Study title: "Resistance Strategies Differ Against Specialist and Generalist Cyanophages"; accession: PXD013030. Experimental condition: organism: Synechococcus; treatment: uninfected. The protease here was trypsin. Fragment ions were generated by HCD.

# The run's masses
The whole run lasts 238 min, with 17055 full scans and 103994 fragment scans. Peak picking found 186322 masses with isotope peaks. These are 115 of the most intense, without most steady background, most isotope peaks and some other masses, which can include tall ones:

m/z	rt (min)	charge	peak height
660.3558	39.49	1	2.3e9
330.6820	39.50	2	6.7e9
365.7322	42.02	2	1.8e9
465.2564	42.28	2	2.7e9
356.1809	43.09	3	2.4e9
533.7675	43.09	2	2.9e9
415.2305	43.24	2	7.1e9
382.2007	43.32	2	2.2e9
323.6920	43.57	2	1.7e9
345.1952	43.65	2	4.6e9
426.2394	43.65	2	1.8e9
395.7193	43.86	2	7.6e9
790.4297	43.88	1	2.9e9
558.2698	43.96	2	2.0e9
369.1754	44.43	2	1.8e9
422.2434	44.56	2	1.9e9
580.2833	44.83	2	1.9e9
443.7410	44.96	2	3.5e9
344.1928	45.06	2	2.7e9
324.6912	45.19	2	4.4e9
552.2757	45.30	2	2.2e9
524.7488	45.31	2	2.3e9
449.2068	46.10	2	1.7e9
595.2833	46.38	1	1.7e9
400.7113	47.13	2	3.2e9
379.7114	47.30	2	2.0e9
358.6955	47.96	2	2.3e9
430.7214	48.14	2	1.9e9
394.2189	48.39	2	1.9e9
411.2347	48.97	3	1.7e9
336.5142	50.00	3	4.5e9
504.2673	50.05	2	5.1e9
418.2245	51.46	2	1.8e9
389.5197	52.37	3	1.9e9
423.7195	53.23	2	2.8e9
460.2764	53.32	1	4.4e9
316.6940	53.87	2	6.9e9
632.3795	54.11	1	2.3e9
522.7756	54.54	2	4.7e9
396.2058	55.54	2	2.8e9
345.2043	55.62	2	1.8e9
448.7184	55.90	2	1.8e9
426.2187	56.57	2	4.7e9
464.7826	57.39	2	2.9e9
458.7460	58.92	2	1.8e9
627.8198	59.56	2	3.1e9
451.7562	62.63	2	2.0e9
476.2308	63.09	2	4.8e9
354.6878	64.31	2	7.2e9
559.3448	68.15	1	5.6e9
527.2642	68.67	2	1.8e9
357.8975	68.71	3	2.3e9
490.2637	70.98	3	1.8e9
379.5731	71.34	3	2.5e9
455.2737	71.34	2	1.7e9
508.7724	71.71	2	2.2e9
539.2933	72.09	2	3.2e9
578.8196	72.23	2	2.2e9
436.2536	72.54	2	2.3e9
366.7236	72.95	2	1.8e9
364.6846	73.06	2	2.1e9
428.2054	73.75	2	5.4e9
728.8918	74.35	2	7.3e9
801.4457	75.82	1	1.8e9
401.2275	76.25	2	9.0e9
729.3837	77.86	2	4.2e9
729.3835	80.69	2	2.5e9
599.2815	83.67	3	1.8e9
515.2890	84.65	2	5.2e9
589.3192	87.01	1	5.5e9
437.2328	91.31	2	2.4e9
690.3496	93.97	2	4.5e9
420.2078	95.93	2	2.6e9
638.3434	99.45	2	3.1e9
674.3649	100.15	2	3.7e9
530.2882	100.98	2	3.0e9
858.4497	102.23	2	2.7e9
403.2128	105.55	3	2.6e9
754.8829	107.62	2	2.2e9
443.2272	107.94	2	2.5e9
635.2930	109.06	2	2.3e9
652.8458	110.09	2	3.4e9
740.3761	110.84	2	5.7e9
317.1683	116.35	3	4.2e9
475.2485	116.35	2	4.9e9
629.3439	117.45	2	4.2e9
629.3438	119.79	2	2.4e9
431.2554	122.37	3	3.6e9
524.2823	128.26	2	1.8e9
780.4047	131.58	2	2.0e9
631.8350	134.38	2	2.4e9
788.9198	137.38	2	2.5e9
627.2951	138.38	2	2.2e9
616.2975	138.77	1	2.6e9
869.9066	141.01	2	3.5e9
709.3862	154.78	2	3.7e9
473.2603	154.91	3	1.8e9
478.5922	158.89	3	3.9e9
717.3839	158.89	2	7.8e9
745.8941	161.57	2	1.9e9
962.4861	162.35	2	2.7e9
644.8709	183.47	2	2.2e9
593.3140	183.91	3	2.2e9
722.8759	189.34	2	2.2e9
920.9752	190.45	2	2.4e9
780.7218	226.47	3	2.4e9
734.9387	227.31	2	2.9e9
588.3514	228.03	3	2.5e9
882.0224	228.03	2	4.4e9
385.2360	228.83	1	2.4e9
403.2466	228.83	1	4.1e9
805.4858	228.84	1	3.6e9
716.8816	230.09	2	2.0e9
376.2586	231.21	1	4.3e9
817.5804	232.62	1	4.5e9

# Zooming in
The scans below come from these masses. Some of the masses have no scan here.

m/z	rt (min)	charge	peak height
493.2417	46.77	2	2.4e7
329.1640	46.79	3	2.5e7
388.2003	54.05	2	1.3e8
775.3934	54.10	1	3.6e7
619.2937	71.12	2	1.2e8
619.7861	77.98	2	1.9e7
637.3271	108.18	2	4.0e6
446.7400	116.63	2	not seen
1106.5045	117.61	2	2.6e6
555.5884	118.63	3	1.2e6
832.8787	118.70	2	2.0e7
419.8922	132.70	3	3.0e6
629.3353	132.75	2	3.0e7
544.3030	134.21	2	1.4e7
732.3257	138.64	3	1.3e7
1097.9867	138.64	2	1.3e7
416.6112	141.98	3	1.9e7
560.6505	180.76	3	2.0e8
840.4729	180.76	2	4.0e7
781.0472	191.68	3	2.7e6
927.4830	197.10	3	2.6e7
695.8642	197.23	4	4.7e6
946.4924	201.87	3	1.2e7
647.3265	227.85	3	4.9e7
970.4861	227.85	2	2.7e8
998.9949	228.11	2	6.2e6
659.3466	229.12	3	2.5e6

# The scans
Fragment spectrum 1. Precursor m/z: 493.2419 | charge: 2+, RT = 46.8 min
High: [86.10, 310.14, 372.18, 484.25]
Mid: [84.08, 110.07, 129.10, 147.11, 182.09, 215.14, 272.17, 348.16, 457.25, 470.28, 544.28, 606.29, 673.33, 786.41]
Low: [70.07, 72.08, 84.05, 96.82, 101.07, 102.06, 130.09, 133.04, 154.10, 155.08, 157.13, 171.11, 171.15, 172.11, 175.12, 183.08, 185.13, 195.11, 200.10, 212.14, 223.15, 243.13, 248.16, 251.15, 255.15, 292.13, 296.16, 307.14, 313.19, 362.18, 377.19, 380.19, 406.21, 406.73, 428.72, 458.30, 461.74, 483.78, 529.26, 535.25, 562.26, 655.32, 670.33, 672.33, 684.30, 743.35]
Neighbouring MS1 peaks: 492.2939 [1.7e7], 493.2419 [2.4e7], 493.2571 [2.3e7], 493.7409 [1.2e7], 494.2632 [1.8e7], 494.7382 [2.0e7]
Ion assignments:
86.10: immonium L/I
372.18: y_6++
110.07: immonium H
129.10: y_1-H2O
147.11: y_1
606.29: y_5
215.14: a_2
84.08: immonium K-NH3
243.13: b_2
307.14: y_2
362.18: b_3-H2O
743.35: y_6
102.06: a_1
428.72: y_7++
72.08: immonium V
380.19: b_3
84.05: immonium E-H2O
562.26: b_5-H2O
535.25: y_4
130.09: y_1-NH3
133.04: immonium C(cam)
223.15: internal-LH-CO
406.21: y_3
251.15: internal-LH
Candidates, best first:
- ELHAEVC[+57.0215]K (confidence 0.99)
Probably co-isolated: QALESGQPR, 2+, precursor 493.26. Ions: y_1 175.12, b_2 200.10, y_2 272.17, b_3 313.19, y_4 457.25, b_5 529.26, y_5 544.28, y_6 673.33, y_7 786.41

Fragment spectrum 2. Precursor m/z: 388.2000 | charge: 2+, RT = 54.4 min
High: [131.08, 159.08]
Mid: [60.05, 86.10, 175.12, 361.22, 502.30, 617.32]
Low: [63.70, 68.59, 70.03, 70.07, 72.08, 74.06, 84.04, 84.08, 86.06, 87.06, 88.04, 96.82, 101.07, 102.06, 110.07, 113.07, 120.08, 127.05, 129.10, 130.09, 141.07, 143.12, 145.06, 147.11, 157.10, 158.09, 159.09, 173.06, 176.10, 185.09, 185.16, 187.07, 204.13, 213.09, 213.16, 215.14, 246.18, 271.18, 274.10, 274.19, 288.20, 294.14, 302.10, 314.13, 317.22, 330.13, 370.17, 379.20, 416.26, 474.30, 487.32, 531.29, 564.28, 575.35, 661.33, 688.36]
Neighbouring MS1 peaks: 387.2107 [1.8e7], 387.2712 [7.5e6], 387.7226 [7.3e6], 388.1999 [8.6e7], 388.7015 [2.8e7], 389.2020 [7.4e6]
Ion assignments:
131.08: a_2
159.08: b_2
617.32: y_5
86.10: immonium L/I
175.12: y_1
502.30: y_4
60.05: a_1
72.08: immonium V
288.20: y_2
187.07: internal-AD
274.10: b_3
688.36: y_6
88.04: immonium D
185.16: internal-VL-CO
302.10: internal-ADD
271.18: y_2-NH3
141.07: b_2-H2O
158.09: y_1-NH3
330.13: internal-DDV
213.16: internal-VL
Candidates, best first:
- SADDVLR (confidence 0.99)

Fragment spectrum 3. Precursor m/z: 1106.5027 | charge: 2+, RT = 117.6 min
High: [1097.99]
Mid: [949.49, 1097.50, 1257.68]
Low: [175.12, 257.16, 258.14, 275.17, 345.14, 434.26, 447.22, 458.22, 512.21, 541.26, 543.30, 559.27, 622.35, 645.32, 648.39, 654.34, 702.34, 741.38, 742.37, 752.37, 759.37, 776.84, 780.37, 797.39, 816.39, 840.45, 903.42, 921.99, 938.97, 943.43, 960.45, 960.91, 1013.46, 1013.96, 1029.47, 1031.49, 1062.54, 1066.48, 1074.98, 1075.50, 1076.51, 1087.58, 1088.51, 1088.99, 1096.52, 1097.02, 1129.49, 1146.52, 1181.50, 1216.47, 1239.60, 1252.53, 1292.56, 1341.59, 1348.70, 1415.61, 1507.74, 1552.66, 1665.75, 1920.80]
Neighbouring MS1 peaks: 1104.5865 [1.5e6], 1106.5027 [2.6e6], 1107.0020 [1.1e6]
Ion assignments:
1097.99: precursor-NH3++
1097.50: precursor-H2O++
275.17: y_2
1415.61: y_14
1552.66: y_15
1252.53: y_13
1066.48: y_11
1920.80: b_19-NH3
1013.96: y_19++
816.39: y_9
780.37: b_7-NH3
1129.49: b_10-NH3
903.42: y_10
258.14: y_2-NH3
257.16: y_2-H2O
1181.50: y_12
943.43: b_8-NH3
759.37: y_8
645.32: y_6
1013.46: b_9-H2O
960.45: b_8
776.84: y_15++
797.39: b_7
1665.75: y_16
960.91: b_19-NH3++
702.34: y_7
447.22: y_4
1146.52: b_10
1292.56: b_11-NH3
1031.49: b_9
Candidates, best first:
- QGPYTLHYADYSGGGPTGDQK (confidence 0.99)

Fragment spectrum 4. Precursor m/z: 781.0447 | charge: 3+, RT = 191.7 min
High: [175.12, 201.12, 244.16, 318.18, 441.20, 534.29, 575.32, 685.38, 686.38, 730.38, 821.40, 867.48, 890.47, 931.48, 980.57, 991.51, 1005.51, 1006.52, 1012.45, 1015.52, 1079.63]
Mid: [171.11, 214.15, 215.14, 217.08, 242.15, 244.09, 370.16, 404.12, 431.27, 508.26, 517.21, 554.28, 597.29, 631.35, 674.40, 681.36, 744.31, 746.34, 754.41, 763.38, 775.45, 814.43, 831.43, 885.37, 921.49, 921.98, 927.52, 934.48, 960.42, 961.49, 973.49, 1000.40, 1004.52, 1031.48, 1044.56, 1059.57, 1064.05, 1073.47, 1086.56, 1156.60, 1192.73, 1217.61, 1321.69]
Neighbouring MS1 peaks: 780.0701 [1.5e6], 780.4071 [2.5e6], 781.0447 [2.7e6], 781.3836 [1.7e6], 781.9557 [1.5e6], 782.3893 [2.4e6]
Ion assignments:
991.51: y_9
890.47: y_8
244.16: y_2
575.32: y_5
201.12: b_2
1073.47: b_10
973.49: y_9-H2O
674.40: y_6
Candidates, best first:
- LSTDNDQGELYLTDTVAM[+15.9949]LPK selected as M+1 (confidence 0.75)
- LSTDN[+0.9840]DQGELYLTDTVAM[+15.9949]LPK (confidence 0.10)

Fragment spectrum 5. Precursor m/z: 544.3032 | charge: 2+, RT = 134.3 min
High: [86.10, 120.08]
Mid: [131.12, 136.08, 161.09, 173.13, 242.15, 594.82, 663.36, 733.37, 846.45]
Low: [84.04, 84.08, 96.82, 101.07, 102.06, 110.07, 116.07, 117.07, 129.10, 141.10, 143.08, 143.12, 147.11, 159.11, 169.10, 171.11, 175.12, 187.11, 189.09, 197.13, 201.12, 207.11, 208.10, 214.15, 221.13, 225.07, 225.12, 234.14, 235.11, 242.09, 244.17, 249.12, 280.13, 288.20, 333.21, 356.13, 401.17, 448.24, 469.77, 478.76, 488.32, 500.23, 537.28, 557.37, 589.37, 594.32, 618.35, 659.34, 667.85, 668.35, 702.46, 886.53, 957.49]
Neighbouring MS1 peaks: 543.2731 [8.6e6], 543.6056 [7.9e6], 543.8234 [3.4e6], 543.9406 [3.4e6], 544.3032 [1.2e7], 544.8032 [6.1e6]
Ion assignments:
86.10: immonium L/I
846.45: y_8
242.15: b_2
733.37: y_7
225.12: b_2-NH3
478.76: y_9-H2O++
618.35: y_6
84.04: immonium Q-NH3
129.10: y_1-H2O
214.15: a_2
957.49: y_9-NH3
234.14: y_2
147.11: y_1
333.21: y_3
84.08: immonium K-NH3
448.24: y_4
401.17: internal-DGLD
101.07: immonium Q
Candidates, best first:
- IQIDGLDVSK (confidence 0.99)

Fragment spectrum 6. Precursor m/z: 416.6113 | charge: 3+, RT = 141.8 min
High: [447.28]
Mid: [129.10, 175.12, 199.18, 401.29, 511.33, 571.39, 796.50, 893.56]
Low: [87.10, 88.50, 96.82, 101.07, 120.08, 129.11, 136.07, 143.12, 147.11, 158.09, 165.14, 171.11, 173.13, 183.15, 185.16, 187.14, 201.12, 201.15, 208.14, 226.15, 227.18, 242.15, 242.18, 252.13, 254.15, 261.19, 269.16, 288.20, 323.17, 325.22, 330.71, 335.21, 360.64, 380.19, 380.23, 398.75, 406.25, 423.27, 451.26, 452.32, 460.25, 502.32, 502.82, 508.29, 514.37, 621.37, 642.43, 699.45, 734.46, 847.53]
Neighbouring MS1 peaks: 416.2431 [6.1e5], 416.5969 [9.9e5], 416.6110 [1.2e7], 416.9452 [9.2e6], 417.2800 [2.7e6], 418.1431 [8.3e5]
Ion assignments:
447.28: y_9++
199.18: a_2
796.50: y_8
511.33: y_10++
401.29: y_3
175.12: y_1
571.39: y_5
893.56: y_9
398.75: y_8++
288.20: y_2
143.12: internal-GL-CO
699.45: y_7
226.15: internal-KP
227.18: b_2
734.46: b_8
514.37: y_4
502.82: y_10-NH3++
642.43: y_6
252.13: internal-PPG
171.11: internal-GL
452.32: b_4
330.71: b_7-NH3++
158.09: y_1-NH3
380.23: internal-KPPG
242.18: internal-IK
242.15: internal-AGL
201.15: y_3++
847.53: b_9
323.17: internal-PPGA
Candidates, best first:
- LIKPPGAGLLIR (confidence 0.99)

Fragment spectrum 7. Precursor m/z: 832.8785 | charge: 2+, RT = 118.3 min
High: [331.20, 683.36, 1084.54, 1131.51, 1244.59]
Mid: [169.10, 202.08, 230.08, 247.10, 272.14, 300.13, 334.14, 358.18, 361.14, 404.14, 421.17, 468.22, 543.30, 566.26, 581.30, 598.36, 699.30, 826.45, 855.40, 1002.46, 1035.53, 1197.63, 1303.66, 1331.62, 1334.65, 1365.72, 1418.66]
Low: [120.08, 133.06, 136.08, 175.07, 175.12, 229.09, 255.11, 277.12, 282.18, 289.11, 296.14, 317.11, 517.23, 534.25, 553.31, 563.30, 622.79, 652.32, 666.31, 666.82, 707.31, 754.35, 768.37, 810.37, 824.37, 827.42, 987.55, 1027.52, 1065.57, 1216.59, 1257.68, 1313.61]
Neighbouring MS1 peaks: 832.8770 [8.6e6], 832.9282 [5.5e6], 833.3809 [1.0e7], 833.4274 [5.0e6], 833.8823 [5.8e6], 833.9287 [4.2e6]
Ion assignments:
1131.51: b_10
1244.59: b_11
247.10: y_2
421.17: y_4
855.40: b_8
1002.46: b_9
1331.62: b_12
566.26: b_10++
699.30: b_6
404.14: y_4-NH3
334.14: y_3
202.08: b_2
230.08: y_2-NH3
358.18: b_3
1418.66: b_13
317.11: y_3-NH3
622.79: b_11++
277.12: internal-FE
666.82: b_12++ iso1
534.25: y_5
133.06: y_1
120.08: immonium F
1216.59: a_11
666.31: b_12++
810.37: y_7
517.23: y_5-NH3
289.11: internal-SSN
1313.61: b_12-H2O
175.07: internal-SS
Candidates, best first:
- SNRPEDGVFEISSNN (confidence 0.99)
Probably co-isolated: GGGGAPAIGGGSPMPAVPSK, 2+, precursor 832.92. Ions: b_4 229.09, b_5 300.13, y_3 331.20, b_7 468.22, b_8 581.30, y_6 598.36, y_8 826.45, y_11 1027.52, y_12 1084.54, y_13 1197.63, b_17 1334.65, y_15 1365.72

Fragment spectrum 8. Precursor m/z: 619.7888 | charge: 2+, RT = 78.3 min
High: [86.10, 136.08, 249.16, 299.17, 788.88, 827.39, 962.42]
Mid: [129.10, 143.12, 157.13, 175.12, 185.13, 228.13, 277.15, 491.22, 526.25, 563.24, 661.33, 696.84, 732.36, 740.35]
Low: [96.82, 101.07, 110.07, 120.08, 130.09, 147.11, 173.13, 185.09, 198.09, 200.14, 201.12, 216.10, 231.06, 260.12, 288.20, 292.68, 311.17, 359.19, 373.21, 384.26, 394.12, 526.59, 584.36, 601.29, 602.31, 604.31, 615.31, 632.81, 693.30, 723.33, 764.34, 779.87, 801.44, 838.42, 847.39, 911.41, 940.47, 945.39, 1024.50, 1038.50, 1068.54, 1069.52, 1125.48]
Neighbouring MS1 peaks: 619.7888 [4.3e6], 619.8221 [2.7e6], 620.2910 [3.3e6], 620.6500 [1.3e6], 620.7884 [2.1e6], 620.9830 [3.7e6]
Ion assignments:
962.42: y_9
249.16: a_2
136.08: immonium Y
86.10: immonium L/I
732.36: y_7
661.33: y_6
491.22: y_4
175.12: y_1
277.15: b_2
563.24: y_10++
847.39: y_8
1125.48: y_10
604.31: y_5
201.12: internal-IS
945.39: y_9-NH3
394.12: internal-YN[+0.9840]D
173.13: internal-IS-CO
231.06: internal-N[+0.9840]D
Candidates, best first:
- LYN[+0.9840]DAGISNDR (confidence 0.99)

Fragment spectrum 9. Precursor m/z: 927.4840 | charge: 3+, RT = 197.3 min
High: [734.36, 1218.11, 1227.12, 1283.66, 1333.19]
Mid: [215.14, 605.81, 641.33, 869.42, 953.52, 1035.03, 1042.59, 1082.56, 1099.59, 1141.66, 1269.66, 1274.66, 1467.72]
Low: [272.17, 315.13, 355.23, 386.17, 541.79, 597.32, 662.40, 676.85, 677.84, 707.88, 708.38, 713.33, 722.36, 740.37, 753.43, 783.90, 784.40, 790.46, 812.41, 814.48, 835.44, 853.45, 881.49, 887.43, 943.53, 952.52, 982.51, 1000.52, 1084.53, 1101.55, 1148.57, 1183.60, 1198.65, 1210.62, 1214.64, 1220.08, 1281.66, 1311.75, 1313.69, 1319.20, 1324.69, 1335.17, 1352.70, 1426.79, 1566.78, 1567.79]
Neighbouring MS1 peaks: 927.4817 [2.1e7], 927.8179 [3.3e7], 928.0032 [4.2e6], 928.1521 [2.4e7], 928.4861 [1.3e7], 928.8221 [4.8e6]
Ion assignments:
1283.66: b_23++
1333.19: b_24++
734.36: b_13++
1227.12: b_22++
1218.11: b_22-H2O++
641.33: b_11++
1035.03: b_18++
1274.66: b_23-H2O++
605.81: b_10++
215.14: y_2
1082.56: b_9
1467.72: b_13
953.52: b_8
676.85: b_12++
784.40: b_14++ iso1
790.46: b_7
1210.62: b_10
1281.66: b_11
783.90: b_14++
1183.60: b_21++
1214.64: y_11
1567.79: b_14 iso1
1566.78: b_14
1352.70: b_12
662.40: b_6
355.23: b_3
1324.69: b_24-NH3++
386.17: internal-QAAD
597.32: y_6-H2O
541.79: b_9++
Candidates, best first:
- LLQVAHQYEQAADVFAQRPEASLVP (confidence 0.99)

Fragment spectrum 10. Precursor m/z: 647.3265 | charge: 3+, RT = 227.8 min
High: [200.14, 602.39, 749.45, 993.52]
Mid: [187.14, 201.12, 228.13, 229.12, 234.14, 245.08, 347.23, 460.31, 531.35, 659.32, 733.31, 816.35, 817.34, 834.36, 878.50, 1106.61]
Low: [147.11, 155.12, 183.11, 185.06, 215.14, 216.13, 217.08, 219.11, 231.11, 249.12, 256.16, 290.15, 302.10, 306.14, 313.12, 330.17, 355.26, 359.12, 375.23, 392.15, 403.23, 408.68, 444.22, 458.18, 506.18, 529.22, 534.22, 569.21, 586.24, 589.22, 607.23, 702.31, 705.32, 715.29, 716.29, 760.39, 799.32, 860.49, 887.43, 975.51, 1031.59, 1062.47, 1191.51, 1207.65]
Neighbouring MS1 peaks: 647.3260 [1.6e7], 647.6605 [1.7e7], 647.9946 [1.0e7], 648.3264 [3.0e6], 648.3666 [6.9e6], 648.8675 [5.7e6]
Ion assignments:
993.52: y_9
602.39: y_6
200.14: a_2
749.45: y_7
531.35: y_5
234.14: y_2
201.12: internal-LS
878.50: y_8
347.23: y_3
460.31: y_4
228.13: b_2
229.12: internal-LD
245.08: internal-DE
816.35: b_8-H2O
817.34: b_8-NH3
834.36: b_8
733.31: b_7
1106.61: y_10
187.14: internal-TI-CO
183.11: internal-LS-H2O
586.24: b_6
529.22: b_5
716.29: b_7-NH3
1207.65: y_11
217.08: internal-DE-CO
975.51: y_9-H2O
147.11: y_1
256.16: internal-AAL
215.14: internal-TI
458.18: b_4
216.13: y_2-H2O
375.23: y_7++
290.15: internal-FAA
569.21: b_6-NH3
403.23: internal-FAAL
392.15: internal-DEF
1062.47: b_10
1191.51: b_11
359.12: internal-DDAG
860.49: y_8-H2O
249.12: internal-FT
219.11: internal-FA
231.11: internal-FT-H2O
302.10: internal-DDA
705.32: a_7
306.14: internal-GFT
Candidates, best first:
- NLDDAGFTIDEFAALLSK (confidence 0.99)

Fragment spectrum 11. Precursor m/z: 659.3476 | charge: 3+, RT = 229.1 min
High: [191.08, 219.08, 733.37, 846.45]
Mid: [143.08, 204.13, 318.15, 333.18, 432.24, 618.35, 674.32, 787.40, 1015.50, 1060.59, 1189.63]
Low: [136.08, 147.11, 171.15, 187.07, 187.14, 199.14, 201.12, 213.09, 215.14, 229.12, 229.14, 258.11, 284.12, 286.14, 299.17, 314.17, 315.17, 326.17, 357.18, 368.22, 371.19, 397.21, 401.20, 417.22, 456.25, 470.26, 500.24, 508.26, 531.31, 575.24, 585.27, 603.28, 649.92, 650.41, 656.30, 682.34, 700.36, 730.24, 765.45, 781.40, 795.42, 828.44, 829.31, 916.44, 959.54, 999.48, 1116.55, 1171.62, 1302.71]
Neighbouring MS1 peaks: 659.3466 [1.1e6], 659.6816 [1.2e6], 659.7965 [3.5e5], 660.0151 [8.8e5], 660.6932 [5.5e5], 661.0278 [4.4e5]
Ion assignments:
846.45: y_8
219.08: b_2
733.37: y_7
191.08: a_2
143.08: internal-AA
618.35: y_6
318.15: b_3
432.24: y_4
1060.59: y_10
674.32: b_7
1189.63: y_11
204.13: y_2
333.18: y_3
787.40: b_8
959.54: y_9
258.11: internal-DAA
357.18: internal-VDAA
999.48: b_10-H2O
187.14: internal-TI-CO
315.17: y_3-H2O
1171.62: y_11-H2O
286.14: internal-VDA
229.12: internal-ID
656.30: b_7-H2O
371.19: internal-DAAI
215.14: internal-TI
531.31: y_5
201.12: internal-ID-CO
585.27: b_6-H2O
603.28: b_6
187.07: internal-DA
171.15: internal-VV-CO
1302.71: y_12
314.17: internal-VVD
916.44: b_9
417.22: b_4
199.14: internal-VV
147.11: y_1
828.44: y_8-H2O
401.20: internal-DSVV
Candidates, best first:
- SMVVDAAIETIIDSVVEGK (confidence 0.99)

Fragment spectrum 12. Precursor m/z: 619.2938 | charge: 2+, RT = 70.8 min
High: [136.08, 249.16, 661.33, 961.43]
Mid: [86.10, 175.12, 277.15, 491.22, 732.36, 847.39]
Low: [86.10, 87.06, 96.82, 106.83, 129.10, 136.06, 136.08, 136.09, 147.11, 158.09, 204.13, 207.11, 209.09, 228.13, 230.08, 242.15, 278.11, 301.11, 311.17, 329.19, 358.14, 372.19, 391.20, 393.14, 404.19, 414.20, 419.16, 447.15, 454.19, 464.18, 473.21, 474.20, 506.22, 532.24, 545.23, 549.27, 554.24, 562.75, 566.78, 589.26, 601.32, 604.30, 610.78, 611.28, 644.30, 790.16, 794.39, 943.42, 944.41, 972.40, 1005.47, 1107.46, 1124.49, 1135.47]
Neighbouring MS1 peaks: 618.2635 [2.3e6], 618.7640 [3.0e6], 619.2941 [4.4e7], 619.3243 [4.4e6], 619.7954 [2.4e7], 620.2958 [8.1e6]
Against scan 8, the neutral mass is about 0.99 Da lighter. Recurring here: that scan's b_2, y_1, y_4, y_5, y_6, y_7 and y_8. Shifted by that mass, divided by the ion's charge: that scan's y_9 to 961.43, y_10 to 1124.49, y_10++ to 562.75.
Ion assignments:
249.16: a_2
961.43: y_9
136.08: immonium Y
661.33: y_6
732.36: y_7
491.22: y_4
86.10: immonium L/I
847.39: y_8
277.15: b_2
175.12: y_1
604.30: y_5
1124.49: y_10
393.14: internal-YND
230.08: internal-ND
944.41: y_9-NH3
301.11: internal-NDA
278.11: internal-YN
506.22: b_4
87.06: immonium N
464.18: internal-YNDA
391.20: b_3
404.19: y_3
1107.46: y_10-NH3
358.14: internal-NDAG
158.09: y_1-NH3
242.15: internal-AGI
943.42: y_9-H2O
473.21: y_4-H2O
554.24: y_10-NH3++
562.75: y_10++
474.20: y_4-NH3
611.28: precursor-NH3++ iso1
610.78: precursor-NH3++
644.30: y_6-NH3
Candidates, best first:
- LYNDAGISNDR (confidence 0.99)

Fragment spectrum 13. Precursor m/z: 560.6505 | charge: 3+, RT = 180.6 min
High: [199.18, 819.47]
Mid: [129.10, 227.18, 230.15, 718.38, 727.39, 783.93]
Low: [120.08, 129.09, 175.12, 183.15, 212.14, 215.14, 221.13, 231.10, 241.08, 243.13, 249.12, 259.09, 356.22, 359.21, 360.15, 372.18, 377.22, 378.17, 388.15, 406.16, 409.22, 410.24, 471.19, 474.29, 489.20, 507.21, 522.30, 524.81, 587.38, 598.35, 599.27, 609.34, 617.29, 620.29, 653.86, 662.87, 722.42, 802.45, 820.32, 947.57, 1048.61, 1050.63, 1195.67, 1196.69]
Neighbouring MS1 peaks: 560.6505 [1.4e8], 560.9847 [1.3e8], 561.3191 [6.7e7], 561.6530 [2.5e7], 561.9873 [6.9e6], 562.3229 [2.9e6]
Ion assignments:
819.47: y_7
199.18: a_2
727.39: y_12++
227.18: b_2
783.93: y_13++
718.38: y_12-H2O++
230.15: internal-TK
662.87: y_11++
259.09: internal-EE
609.34: y_5
598.35: y_10++
1048.61: y_9
947.57: y_8
120.08: immonium F
409.22: y_3
474.29: y_8++
406.16: internal-EEF
722.42: y_6
653.86: y_11-H2O++
243.13: internal-IE
231.10: internal-EE-CO
249.12: internal-FT
410.24: y_7++
388.15: internal-EEF-H2O
507.21: internal-EEFT
1195.67: y_10
241.08: internal-EE-H2O
175.12: y_1
522.30: y_4
215.14: internal-IE-CO
212.14: internal-TK-H2O
372.18: internal-IEE
356.22: b_3
524.81: y_9++
221.13: internal-FT-CO
377.22: internal-FTK
360.15: internal-EFT-H2O
802.45: y_7-NH3
359.21: internal-FTK-H2O
378.17: internal-EFT
Candidates, best first:
- IIEEFTKPLSLSFR (confidence 0.99)

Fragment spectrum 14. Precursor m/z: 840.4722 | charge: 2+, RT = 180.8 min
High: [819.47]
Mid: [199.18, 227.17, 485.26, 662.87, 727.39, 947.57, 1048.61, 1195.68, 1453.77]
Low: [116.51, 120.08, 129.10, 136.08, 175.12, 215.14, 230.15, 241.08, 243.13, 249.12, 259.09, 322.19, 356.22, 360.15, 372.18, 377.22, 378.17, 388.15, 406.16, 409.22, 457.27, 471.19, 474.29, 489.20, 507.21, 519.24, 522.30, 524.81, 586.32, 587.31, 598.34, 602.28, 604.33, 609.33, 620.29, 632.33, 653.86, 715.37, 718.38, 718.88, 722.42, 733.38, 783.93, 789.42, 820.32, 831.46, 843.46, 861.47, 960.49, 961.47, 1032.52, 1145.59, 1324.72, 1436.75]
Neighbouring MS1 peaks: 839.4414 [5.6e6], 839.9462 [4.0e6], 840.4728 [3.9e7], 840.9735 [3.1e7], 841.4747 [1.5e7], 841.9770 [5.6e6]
The same neutral mass as scan 13, in a different charge state and at about the same time. Shared peaks include scan 13's y_8++, y_9, y_9++, y_10, y_10++, y_11++, y_12++ and y_13++.
Ion assignments:
819.47: y_7
727.39: y_12++
199.18: a_2
1048.61: y_9
947.57: y_8
227.17: b_2
1453.77: y_12
1195.68: y_10
485.26: b_4
662.87: y_11++
783.93: y_13++
356.22: b_3
1324.72: y_11
259.09: internal-EE
831.46: precursor-H2O++
718.38: y_12-H2O++
406.16: internal-EEF
519.24: internal-IEEF
175.12: y_1
604.33: a_5
632.33: b_5
372.18: internal-IEE
598.34: y_10++
733.38: b_6
230.15: internal-TK
609.33: y_5
715.37: b_6-H2O
718.88: y_12-NH3++
409.22: y_3
120.08: immonium F
243.13: internal-IE
507.21: internal-EEFT
360.15: internal-EFT-H2O
377.22: internal-FTK
861.47: b_7
457.27: a_4
388.15: internal-EEF-H2O
249.12: internal-FT
653.86: y_11-H2O++
1436.75: y_12-NH3
522.30: y_4
378.17: internal-EFT
241.08: internal-EE-H2O
722.42: y_6
215.14: internal-IE-CO
474.29: y_8++
524.81: y_9++
843.46: b_7-H2O
322.19: y_2
Candidates, best first:
- IIEEFTKPLSLSFR (confidence 0.99)

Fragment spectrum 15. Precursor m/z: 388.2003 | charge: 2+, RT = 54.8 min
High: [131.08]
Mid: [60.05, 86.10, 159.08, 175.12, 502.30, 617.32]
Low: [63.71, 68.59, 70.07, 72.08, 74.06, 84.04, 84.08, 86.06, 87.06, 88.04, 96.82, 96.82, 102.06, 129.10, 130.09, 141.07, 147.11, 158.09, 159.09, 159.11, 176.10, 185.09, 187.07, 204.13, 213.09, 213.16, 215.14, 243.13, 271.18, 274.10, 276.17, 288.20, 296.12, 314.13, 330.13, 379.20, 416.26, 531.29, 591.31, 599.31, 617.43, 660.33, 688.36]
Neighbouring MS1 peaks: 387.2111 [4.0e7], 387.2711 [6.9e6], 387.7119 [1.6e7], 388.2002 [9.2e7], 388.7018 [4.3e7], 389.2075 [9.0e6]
Same precursor as scan 2 and at about the same time. Shared peaks include that scan's b_2, b_3, y_1, y_2, y_4, y_5 and y_6.
Ion assignments:
131.08: a_2
617.32: y_5
159.08: b_2
86.10: immonium L/I
502.30: y_4
60.05: a_1
175.12: y_1
288.20: y_2
72.08: immonium V
187.07: internal-AD
274.10: b_3
330.13: internal-DDV
688.36: y_6
158.09: y_1-NH3
271.18: y_2-NH3
599.31: y_5-H2O
88.04: immonium D
141.07: b_2-H2O
213.16: internal-VL
Candidates, best first:
- SADDVLR (confidence 0.99)

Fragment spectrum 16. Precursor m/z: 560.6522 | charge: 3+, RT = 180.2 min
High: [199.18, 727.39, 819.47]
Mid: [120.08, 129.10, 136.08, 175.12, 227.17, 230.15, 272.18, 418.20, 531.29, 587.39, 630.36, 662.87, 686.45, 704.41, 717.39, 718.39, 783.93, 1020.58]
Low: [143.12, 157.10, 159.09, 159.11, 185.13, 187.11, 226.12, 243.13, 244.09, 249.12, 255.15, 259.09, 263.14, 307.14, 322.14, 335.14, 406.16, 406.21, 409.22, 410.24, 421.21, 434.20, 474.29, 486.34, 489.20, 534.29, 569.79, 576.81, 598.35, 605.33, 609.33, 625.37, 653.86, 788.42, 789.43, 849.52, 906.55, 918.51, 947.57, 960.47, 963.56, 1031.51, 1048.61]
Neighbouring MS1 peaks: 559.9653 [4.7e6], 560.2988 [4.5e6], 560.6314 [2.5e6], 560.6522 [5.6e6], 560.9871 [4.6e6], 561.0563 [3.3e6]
The same neutral mass as scan 14, at another charge. The peaks in common include scan 14's y_5, y_7, y_8, y_9, y_10++, y_11++, y_12++ and y_13++.
Ion assignments:
819.47: y_7
199.18: a_2
727.39: y_12++
718.39: y_12-H2O++
227.17: b_2
175.12: y_1
783.93: y_13++
704.41: y_6-H2O
120.08: immonium F
230.15: internal-TK
662.87: y_11++
598.35: y_10++
259.09: internal-EE
947.57: y_8
1048.61: y_9
609.33: y_5
410.24: y_7++
653.86: y_11-H2O++
409.22: y_3
249.12: internal-FT
406.16: internal-EEF
Candidates, best first:
- IIEEFTKPLSLSFR (confidence 0.99)

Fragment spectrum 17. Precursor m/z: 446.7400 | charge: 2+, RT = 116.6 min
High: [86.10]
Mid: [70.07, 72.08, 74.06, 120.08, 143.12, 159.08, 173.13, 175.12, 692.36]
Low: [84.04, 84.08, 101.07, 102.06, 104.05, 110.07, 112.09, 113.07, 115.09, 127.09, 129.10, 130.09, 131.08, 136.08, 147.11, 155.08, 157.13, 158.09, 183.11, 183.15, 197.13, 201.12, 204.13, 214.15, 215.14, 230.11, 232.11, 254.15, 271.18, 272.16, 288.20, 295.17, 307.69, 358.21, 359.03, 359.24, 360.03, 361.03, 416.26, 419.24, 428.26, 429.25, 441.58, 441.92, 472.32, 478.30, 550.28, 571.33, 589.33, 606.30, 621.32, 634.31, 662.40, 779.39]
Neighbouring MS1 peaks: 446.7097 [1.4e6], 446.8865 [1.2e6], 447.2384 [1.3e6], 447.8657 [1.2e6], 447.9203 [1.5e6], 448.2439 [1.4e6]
Ion assignments: -
Candidates, best first: none found

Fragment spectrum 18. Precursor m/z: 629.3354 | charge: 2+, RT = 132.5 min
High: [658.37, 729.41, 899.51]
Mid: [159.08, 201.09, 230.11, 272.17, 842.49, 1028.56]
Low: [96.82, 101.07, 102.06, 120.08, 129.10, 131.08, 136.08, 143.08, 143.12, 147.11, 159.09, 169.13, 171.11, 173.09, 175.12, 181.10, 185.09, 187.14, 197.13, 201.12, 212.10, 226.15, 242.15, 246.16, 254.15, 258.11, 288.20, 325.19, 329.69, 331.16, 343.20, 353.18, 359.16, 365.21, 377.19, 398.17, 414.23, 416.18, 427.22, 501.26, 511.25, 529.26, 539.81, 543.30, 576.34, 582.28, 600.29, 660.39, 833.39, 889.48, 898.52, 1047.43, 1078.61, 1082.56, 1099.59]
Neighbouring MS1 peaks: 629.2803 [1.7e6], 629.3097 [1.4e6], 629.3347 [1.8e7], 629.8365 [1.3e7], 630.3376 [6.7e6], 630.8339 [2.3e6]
Ion assignments:
658.37: y_6
729.41: y_7
899.51: y_9
159.08: b_2
230.11: b_3
201.09: internal-AE
1028.56: y_10
842.49: y_8
258.11: internal-AEG
131.08: a_2
175.12: y_1
398.17: b_5-H2O
511.25: b_6-H2O
212.10: b_3-H2O
359.16: b_4
1099.59: y_11
329.69: y_6++
582.28: b_7-H2O
501.26: a_6
529.26: b_6
242.15: internal-GLA
416.18: b_5
173.09: internal-AE-CO
331.16: a_4
377.19: y_3
102.06: immonium E
143.12: internal-GL-CO
1082.56: y_11-NH3
600.29: b_7
171.11: internal-GL
143.08: internal-AA
365.21: y_7++
246.16: y_2
Candidates, best first:
- SAAEGLAPALMAR (confidence 0.99)

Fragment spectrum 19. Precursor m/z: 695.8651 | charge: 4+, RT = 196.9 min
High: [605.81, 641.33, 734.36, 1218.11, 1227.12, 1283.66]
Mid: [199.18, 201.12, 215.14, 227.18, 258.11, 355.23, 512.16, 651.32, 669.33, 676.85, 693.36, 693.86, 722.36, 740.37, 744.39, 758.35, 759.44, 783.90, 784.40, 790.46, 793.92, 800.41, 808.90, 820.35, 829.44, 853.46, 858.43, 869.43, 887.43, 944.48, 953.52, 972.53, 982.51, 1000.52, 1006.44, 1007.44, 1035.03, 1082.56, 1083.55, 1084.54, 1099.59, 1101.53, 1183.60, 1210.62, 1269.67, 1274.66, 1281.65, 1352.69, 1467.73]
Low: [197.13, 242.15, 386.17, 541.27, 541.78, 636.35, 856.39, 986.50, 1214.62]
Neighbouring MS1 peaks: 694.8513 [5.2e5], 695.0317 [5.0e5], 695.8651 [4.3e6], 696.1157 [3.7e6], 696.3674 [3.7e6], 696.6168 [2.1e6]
Same neutral mass as scan 9, in a different charge state and at about the same time. Shared peaks include scan 9's b_13, b_13++, b_14++, b_18++, b_21++, b_22++, b_23++ and y_2.
Ion assignments:
1227.12: b_22++
1218.11: b_22-H2O++
734.36: b_13++
641.33: b_11++
1283.66: b_23++
605.81: b_10++
1082.56: b_9
1083.55: b_19++
1035.03: b_18++
215.14: y_2
201.12: internal-SL
1210.62: b_10
676.85: b_12++
199.18: a_2
953.52: b_8
1274.66: b_23-H2O++
1467.73: b_13
227.18: b_2
355.23: b_3
784.40: b_14++ iso1
1183.60: b_21++
783.90: b_14++
1281.65: b_11
258.11: internal-EQ
790.46: b_7
1352.69: b_12
541.78: b_9++
197.13: y_2-H2O
242.15: internal-LQ
386.17: internal-QAAD
Candidates, best first:
- LLQVAHQYEQAADVFAQRPEASLVP (confidence 0.99)

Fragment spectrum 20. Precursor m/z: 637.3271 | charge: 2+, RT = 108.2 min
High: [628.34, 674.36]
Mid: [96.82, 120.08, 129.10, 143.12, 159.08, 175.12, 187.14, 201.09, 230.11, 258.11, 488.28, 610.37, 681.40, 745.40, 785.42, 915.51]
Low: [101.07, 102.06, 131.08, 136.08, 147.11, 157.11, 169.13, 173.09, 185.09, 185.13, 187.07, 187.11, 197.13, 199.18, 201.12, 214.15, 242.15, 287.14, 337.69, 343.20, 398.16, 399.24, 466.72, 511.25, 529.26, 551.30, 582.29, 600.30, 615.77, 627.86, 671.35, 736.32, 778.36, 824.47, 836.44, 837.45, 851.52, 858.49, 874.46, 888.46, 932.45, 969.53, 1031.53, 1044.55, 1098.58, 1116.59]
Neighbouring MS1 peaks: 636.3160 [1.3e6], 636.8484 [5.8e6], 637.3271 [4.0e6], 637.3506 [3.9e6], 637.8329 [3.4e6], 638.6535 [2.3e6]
Relative to scan 18, the neutral mass is about 15.98 Da heavier. Shared peaks include scan 18's b_2, b_3, b_6, b_7 and y_1. Moved by the same mass, divided by the ion's charge: that scan's y_6 to 674.36, y_6++ to 337.69, y_7 to 745.40, y_8 to 858.49, y_9 to 915.51.
Ion assignments:
674.36: y_6
745.40: y_7
175.12: y_1
610.37: y_6-CH4SO
159.08: b_2
915.51: y_9
230.11: b_3
258.11: internal-AEG
201.09: internal-AE
681.40: y_7-CH4SO
398.16: b_5-H2O
511.25: b_6-H2O
858.49: y_8
529.26: b_6
187.07: internal-EG
131.08: a_2
1044.55: y_10
102.06: immonium E
242.15: internal-GLA
600.30: b_7
157.11: y_1-H2O
185.13: internal-LA
582.29: b_7-H2O
337.69: y_6++
173.09: internal-AE-CO
Candidates, best first:
- SAAEGLAPALM[+15.9949]AR (confidence 0.85)

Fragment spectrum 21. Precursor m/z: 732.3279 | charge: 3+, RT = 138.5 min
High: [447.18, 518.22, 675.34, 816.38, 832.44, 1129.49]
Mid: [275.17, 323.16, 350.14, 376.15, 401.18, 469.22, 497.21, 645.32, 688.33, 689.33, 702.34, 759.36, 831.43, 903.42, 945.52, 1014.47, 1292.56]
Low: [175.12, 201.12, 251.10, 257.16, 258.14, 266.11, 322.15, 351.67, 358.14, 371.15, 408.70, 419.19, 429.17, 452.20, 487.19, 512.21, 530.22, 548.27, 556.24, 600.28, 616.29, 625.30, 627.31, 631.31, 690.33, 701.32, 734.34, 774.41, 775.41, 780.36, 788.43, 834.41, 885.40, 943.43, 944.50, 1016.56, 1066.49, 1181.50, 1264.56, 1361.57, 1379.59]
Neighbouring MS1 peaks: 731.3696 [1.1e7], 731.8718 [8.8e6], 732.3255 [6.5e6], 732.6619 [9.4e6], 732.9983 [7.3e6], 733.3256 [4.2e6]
Compared with scan 3, this peptide measures about 17.03 Da lighter. The peaks in common include that scan's y_2, y_6, y_7, y_8, y_9, y_10 and y_12. Shifted by that mass: that scan's b_7 to 780.36, b_8 to 943.43, b_9 to 1014.47, b_10 to 1129.49.
Ion assignments:
1129.49: b_10
816.38: y_9
903.42: y_10
759.36: y_8
645.32: y_6
702.34: y_7
323.16: y_6++
1014.47: b_9
401.18: a_4
1292.56: b_11
275.17: y_2
943.43: b_8
780.36: b_7
512.21: b_5-H2O
266.11: b_3
258.14: y_2-NH3
251.10: internal-YS
487.19: internal-HYAD
548.27: y_5
530.22: b_5
351.67: y_7++
257.16: y_2-H2O
885.40: y_10-H2O
556.24: b_10-H2O++
1264.56: a_11
1379.59: b_12
419.19: internal-GPYT
1181.50: y_12
429.17: b_4
625.30: b_6-H2O
1361.57: b_12-H2O
408.70: y_9++
627.31: y_6-H2O
Candidates, best first:
- [-17.0265]-QGPYTLHYADYSGGGPTGDQK (confidence 0.99)

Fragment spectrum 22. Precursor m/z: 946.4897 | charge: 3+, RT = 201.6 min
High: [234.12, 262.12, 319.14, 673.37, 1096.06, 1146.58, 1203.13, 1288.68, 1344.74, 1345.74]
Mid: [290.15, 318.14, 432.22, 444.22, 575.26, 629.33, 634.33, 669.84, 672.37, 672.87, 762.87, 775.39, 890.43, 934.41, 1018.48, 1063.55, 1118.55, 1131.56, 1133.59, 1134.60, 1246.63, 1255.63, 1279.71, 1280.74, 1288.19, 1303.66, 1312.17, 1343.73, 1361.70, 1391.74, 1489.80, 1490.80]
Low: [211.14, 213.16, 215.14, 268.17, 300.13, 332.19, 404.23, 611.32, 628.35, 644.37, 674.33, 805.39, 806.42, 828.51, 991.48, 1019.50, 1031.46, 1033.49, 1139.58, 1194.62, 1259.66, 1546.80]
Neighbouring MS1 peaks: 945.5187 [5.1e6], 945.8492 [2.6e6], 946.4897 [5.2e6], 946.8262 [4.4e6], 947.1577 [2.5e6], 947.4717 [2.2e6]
Ion assignments:
1312.17: b_23++
1246.63: b_22-H2O++
669.84: b_11++
1361.70: b_24++
1255.63: b_22++
762.87: b_13++
634.33: b_10++
1303.66: b_23-NH3++
1063.55: b_18++
215.14: y_2
1139.58: b_9
Candidates, best first:
- LLQVAH[+57.0215]QYEQAADVFAQRPEASLVP (confidence 0.20)
- LLQVAHQYE[+57.0215]QAADVFAQRPEASLVP (confidence 0.05)

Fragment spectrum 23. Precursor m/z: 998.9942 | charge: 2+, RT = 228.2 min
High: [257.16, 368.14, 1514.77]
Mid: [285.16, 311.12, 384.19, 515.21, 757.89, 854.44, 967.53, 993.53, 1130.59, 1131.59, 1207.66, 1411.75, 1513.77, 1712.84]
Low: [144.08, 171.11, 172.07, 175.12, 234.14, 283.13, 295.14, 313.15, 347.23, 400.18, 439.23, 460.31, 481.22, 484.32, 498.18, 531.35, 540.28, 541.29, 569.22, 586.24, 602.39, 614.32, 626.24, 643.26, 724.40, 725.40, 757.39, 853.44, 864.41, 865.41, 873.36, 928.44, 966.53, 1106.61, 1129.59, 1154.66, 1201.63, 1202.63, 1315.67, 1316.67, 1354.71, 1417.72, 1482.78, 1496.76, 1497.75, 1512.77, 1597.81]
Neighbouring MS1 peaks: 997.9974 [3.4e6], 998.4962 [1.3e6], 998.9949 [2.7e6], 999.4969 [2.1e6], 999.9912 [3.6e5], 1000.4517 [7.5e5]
Relative to scan 10, this peptide measures about 57.02 Da heavier. Recurring here: that scan's y_2, y_3, y_4, y_5, y_6, y_9, y_10 and y_11. Shifted by that mass: scan 10's b_2 to 285.16, b_4 to 515.21, b_5 to 586.24, b_6 to 643.26.
Ion assignments:
257.16: a_2
1207.66: y_11
285.16: b_2
1411.75: y_13
1712.84: y_16
515.21: b_4
993.53: y_9
172.07: b_1
1354.71: y_12
1106.61: y_10
643.26: b_6
347.23: y_3
626.24: b_6-NH3
144.08: a_1
1482.78: y_14
400.18: b_3
498.18: b_4-NH3
234.14: y_2
586.24: b_5
1597.81: y_15
460.31: y_4
531.35: y_5
602.39: y_6
569.22: b_5-NH3
Candidates, best first:
- [+57.0215]-NLDDAGFTIDEFAALLSK (confidence 0.65)

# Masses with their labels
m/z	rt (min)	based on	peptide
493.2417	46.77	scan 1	ELHAEVC[+57.0215]K
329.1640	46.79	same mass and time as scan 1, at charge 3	ELHAEVC[+57.0215]K
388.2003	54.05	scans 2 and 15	SADDVLR
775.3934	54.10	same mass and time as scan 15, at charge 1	SADDVLR
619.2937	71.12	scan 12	LYNDAGISNDR
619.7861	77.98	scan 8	LYN[+0.9840]DAGISNDR
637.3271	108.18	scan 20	SAAEGLAPALM[+15.9949]AR
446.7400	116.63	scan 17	not assigned
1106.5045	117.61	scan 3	QGPYTLHYADYSGGGPTGDQK
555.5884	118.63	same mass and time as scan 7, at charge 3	SNRPEDGVFEISSNN
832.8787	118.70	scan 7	SNRPEDGVFEISSNN
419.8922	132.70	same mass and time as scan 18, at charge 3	SAAEGLAPALMAR
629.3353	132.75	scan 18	SAAEGLAPALMAR
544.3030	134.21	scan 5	IQIDGLDVSK
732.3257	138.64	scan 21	[-17.0265]-QGPYTLHYADYSGGGPTGDQK
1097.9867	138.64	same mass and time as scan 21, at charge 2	[-17.0265]-QGPYTLHYADYSGGGPTGDQK
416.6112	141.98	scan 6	LIKPPGAGLLIR
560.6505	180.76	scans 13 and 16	IIEEFTKPLSLSFR
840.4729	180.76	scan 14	IIEEFTKPLSLSFR
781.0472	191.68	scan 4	LSTDNDQGELYLTDTVAM[+15.9949]LPK selected as M+1 (uncertain)
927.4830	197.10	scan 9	LLQVAHQYEQAADVFAQRPEASLVP
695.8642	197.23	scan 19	LLQVAHQYEQAADVFAQRPEASLVP
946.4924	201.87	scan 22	LLQVAH[+57.0215]QYEQAADVFAQRPEASLVP (only a guess)
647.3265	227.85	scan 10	NLDDAGFTIDEFAALLSK
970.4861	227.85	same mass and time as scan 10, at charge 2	NLDDAGFTIDEFAALLSK
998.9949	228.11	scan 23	[+57.0215]-NLDDAGFTIDEFAALLSK (uncertain)
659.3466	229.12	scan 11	SMVVDAAIETIIDSVVEGK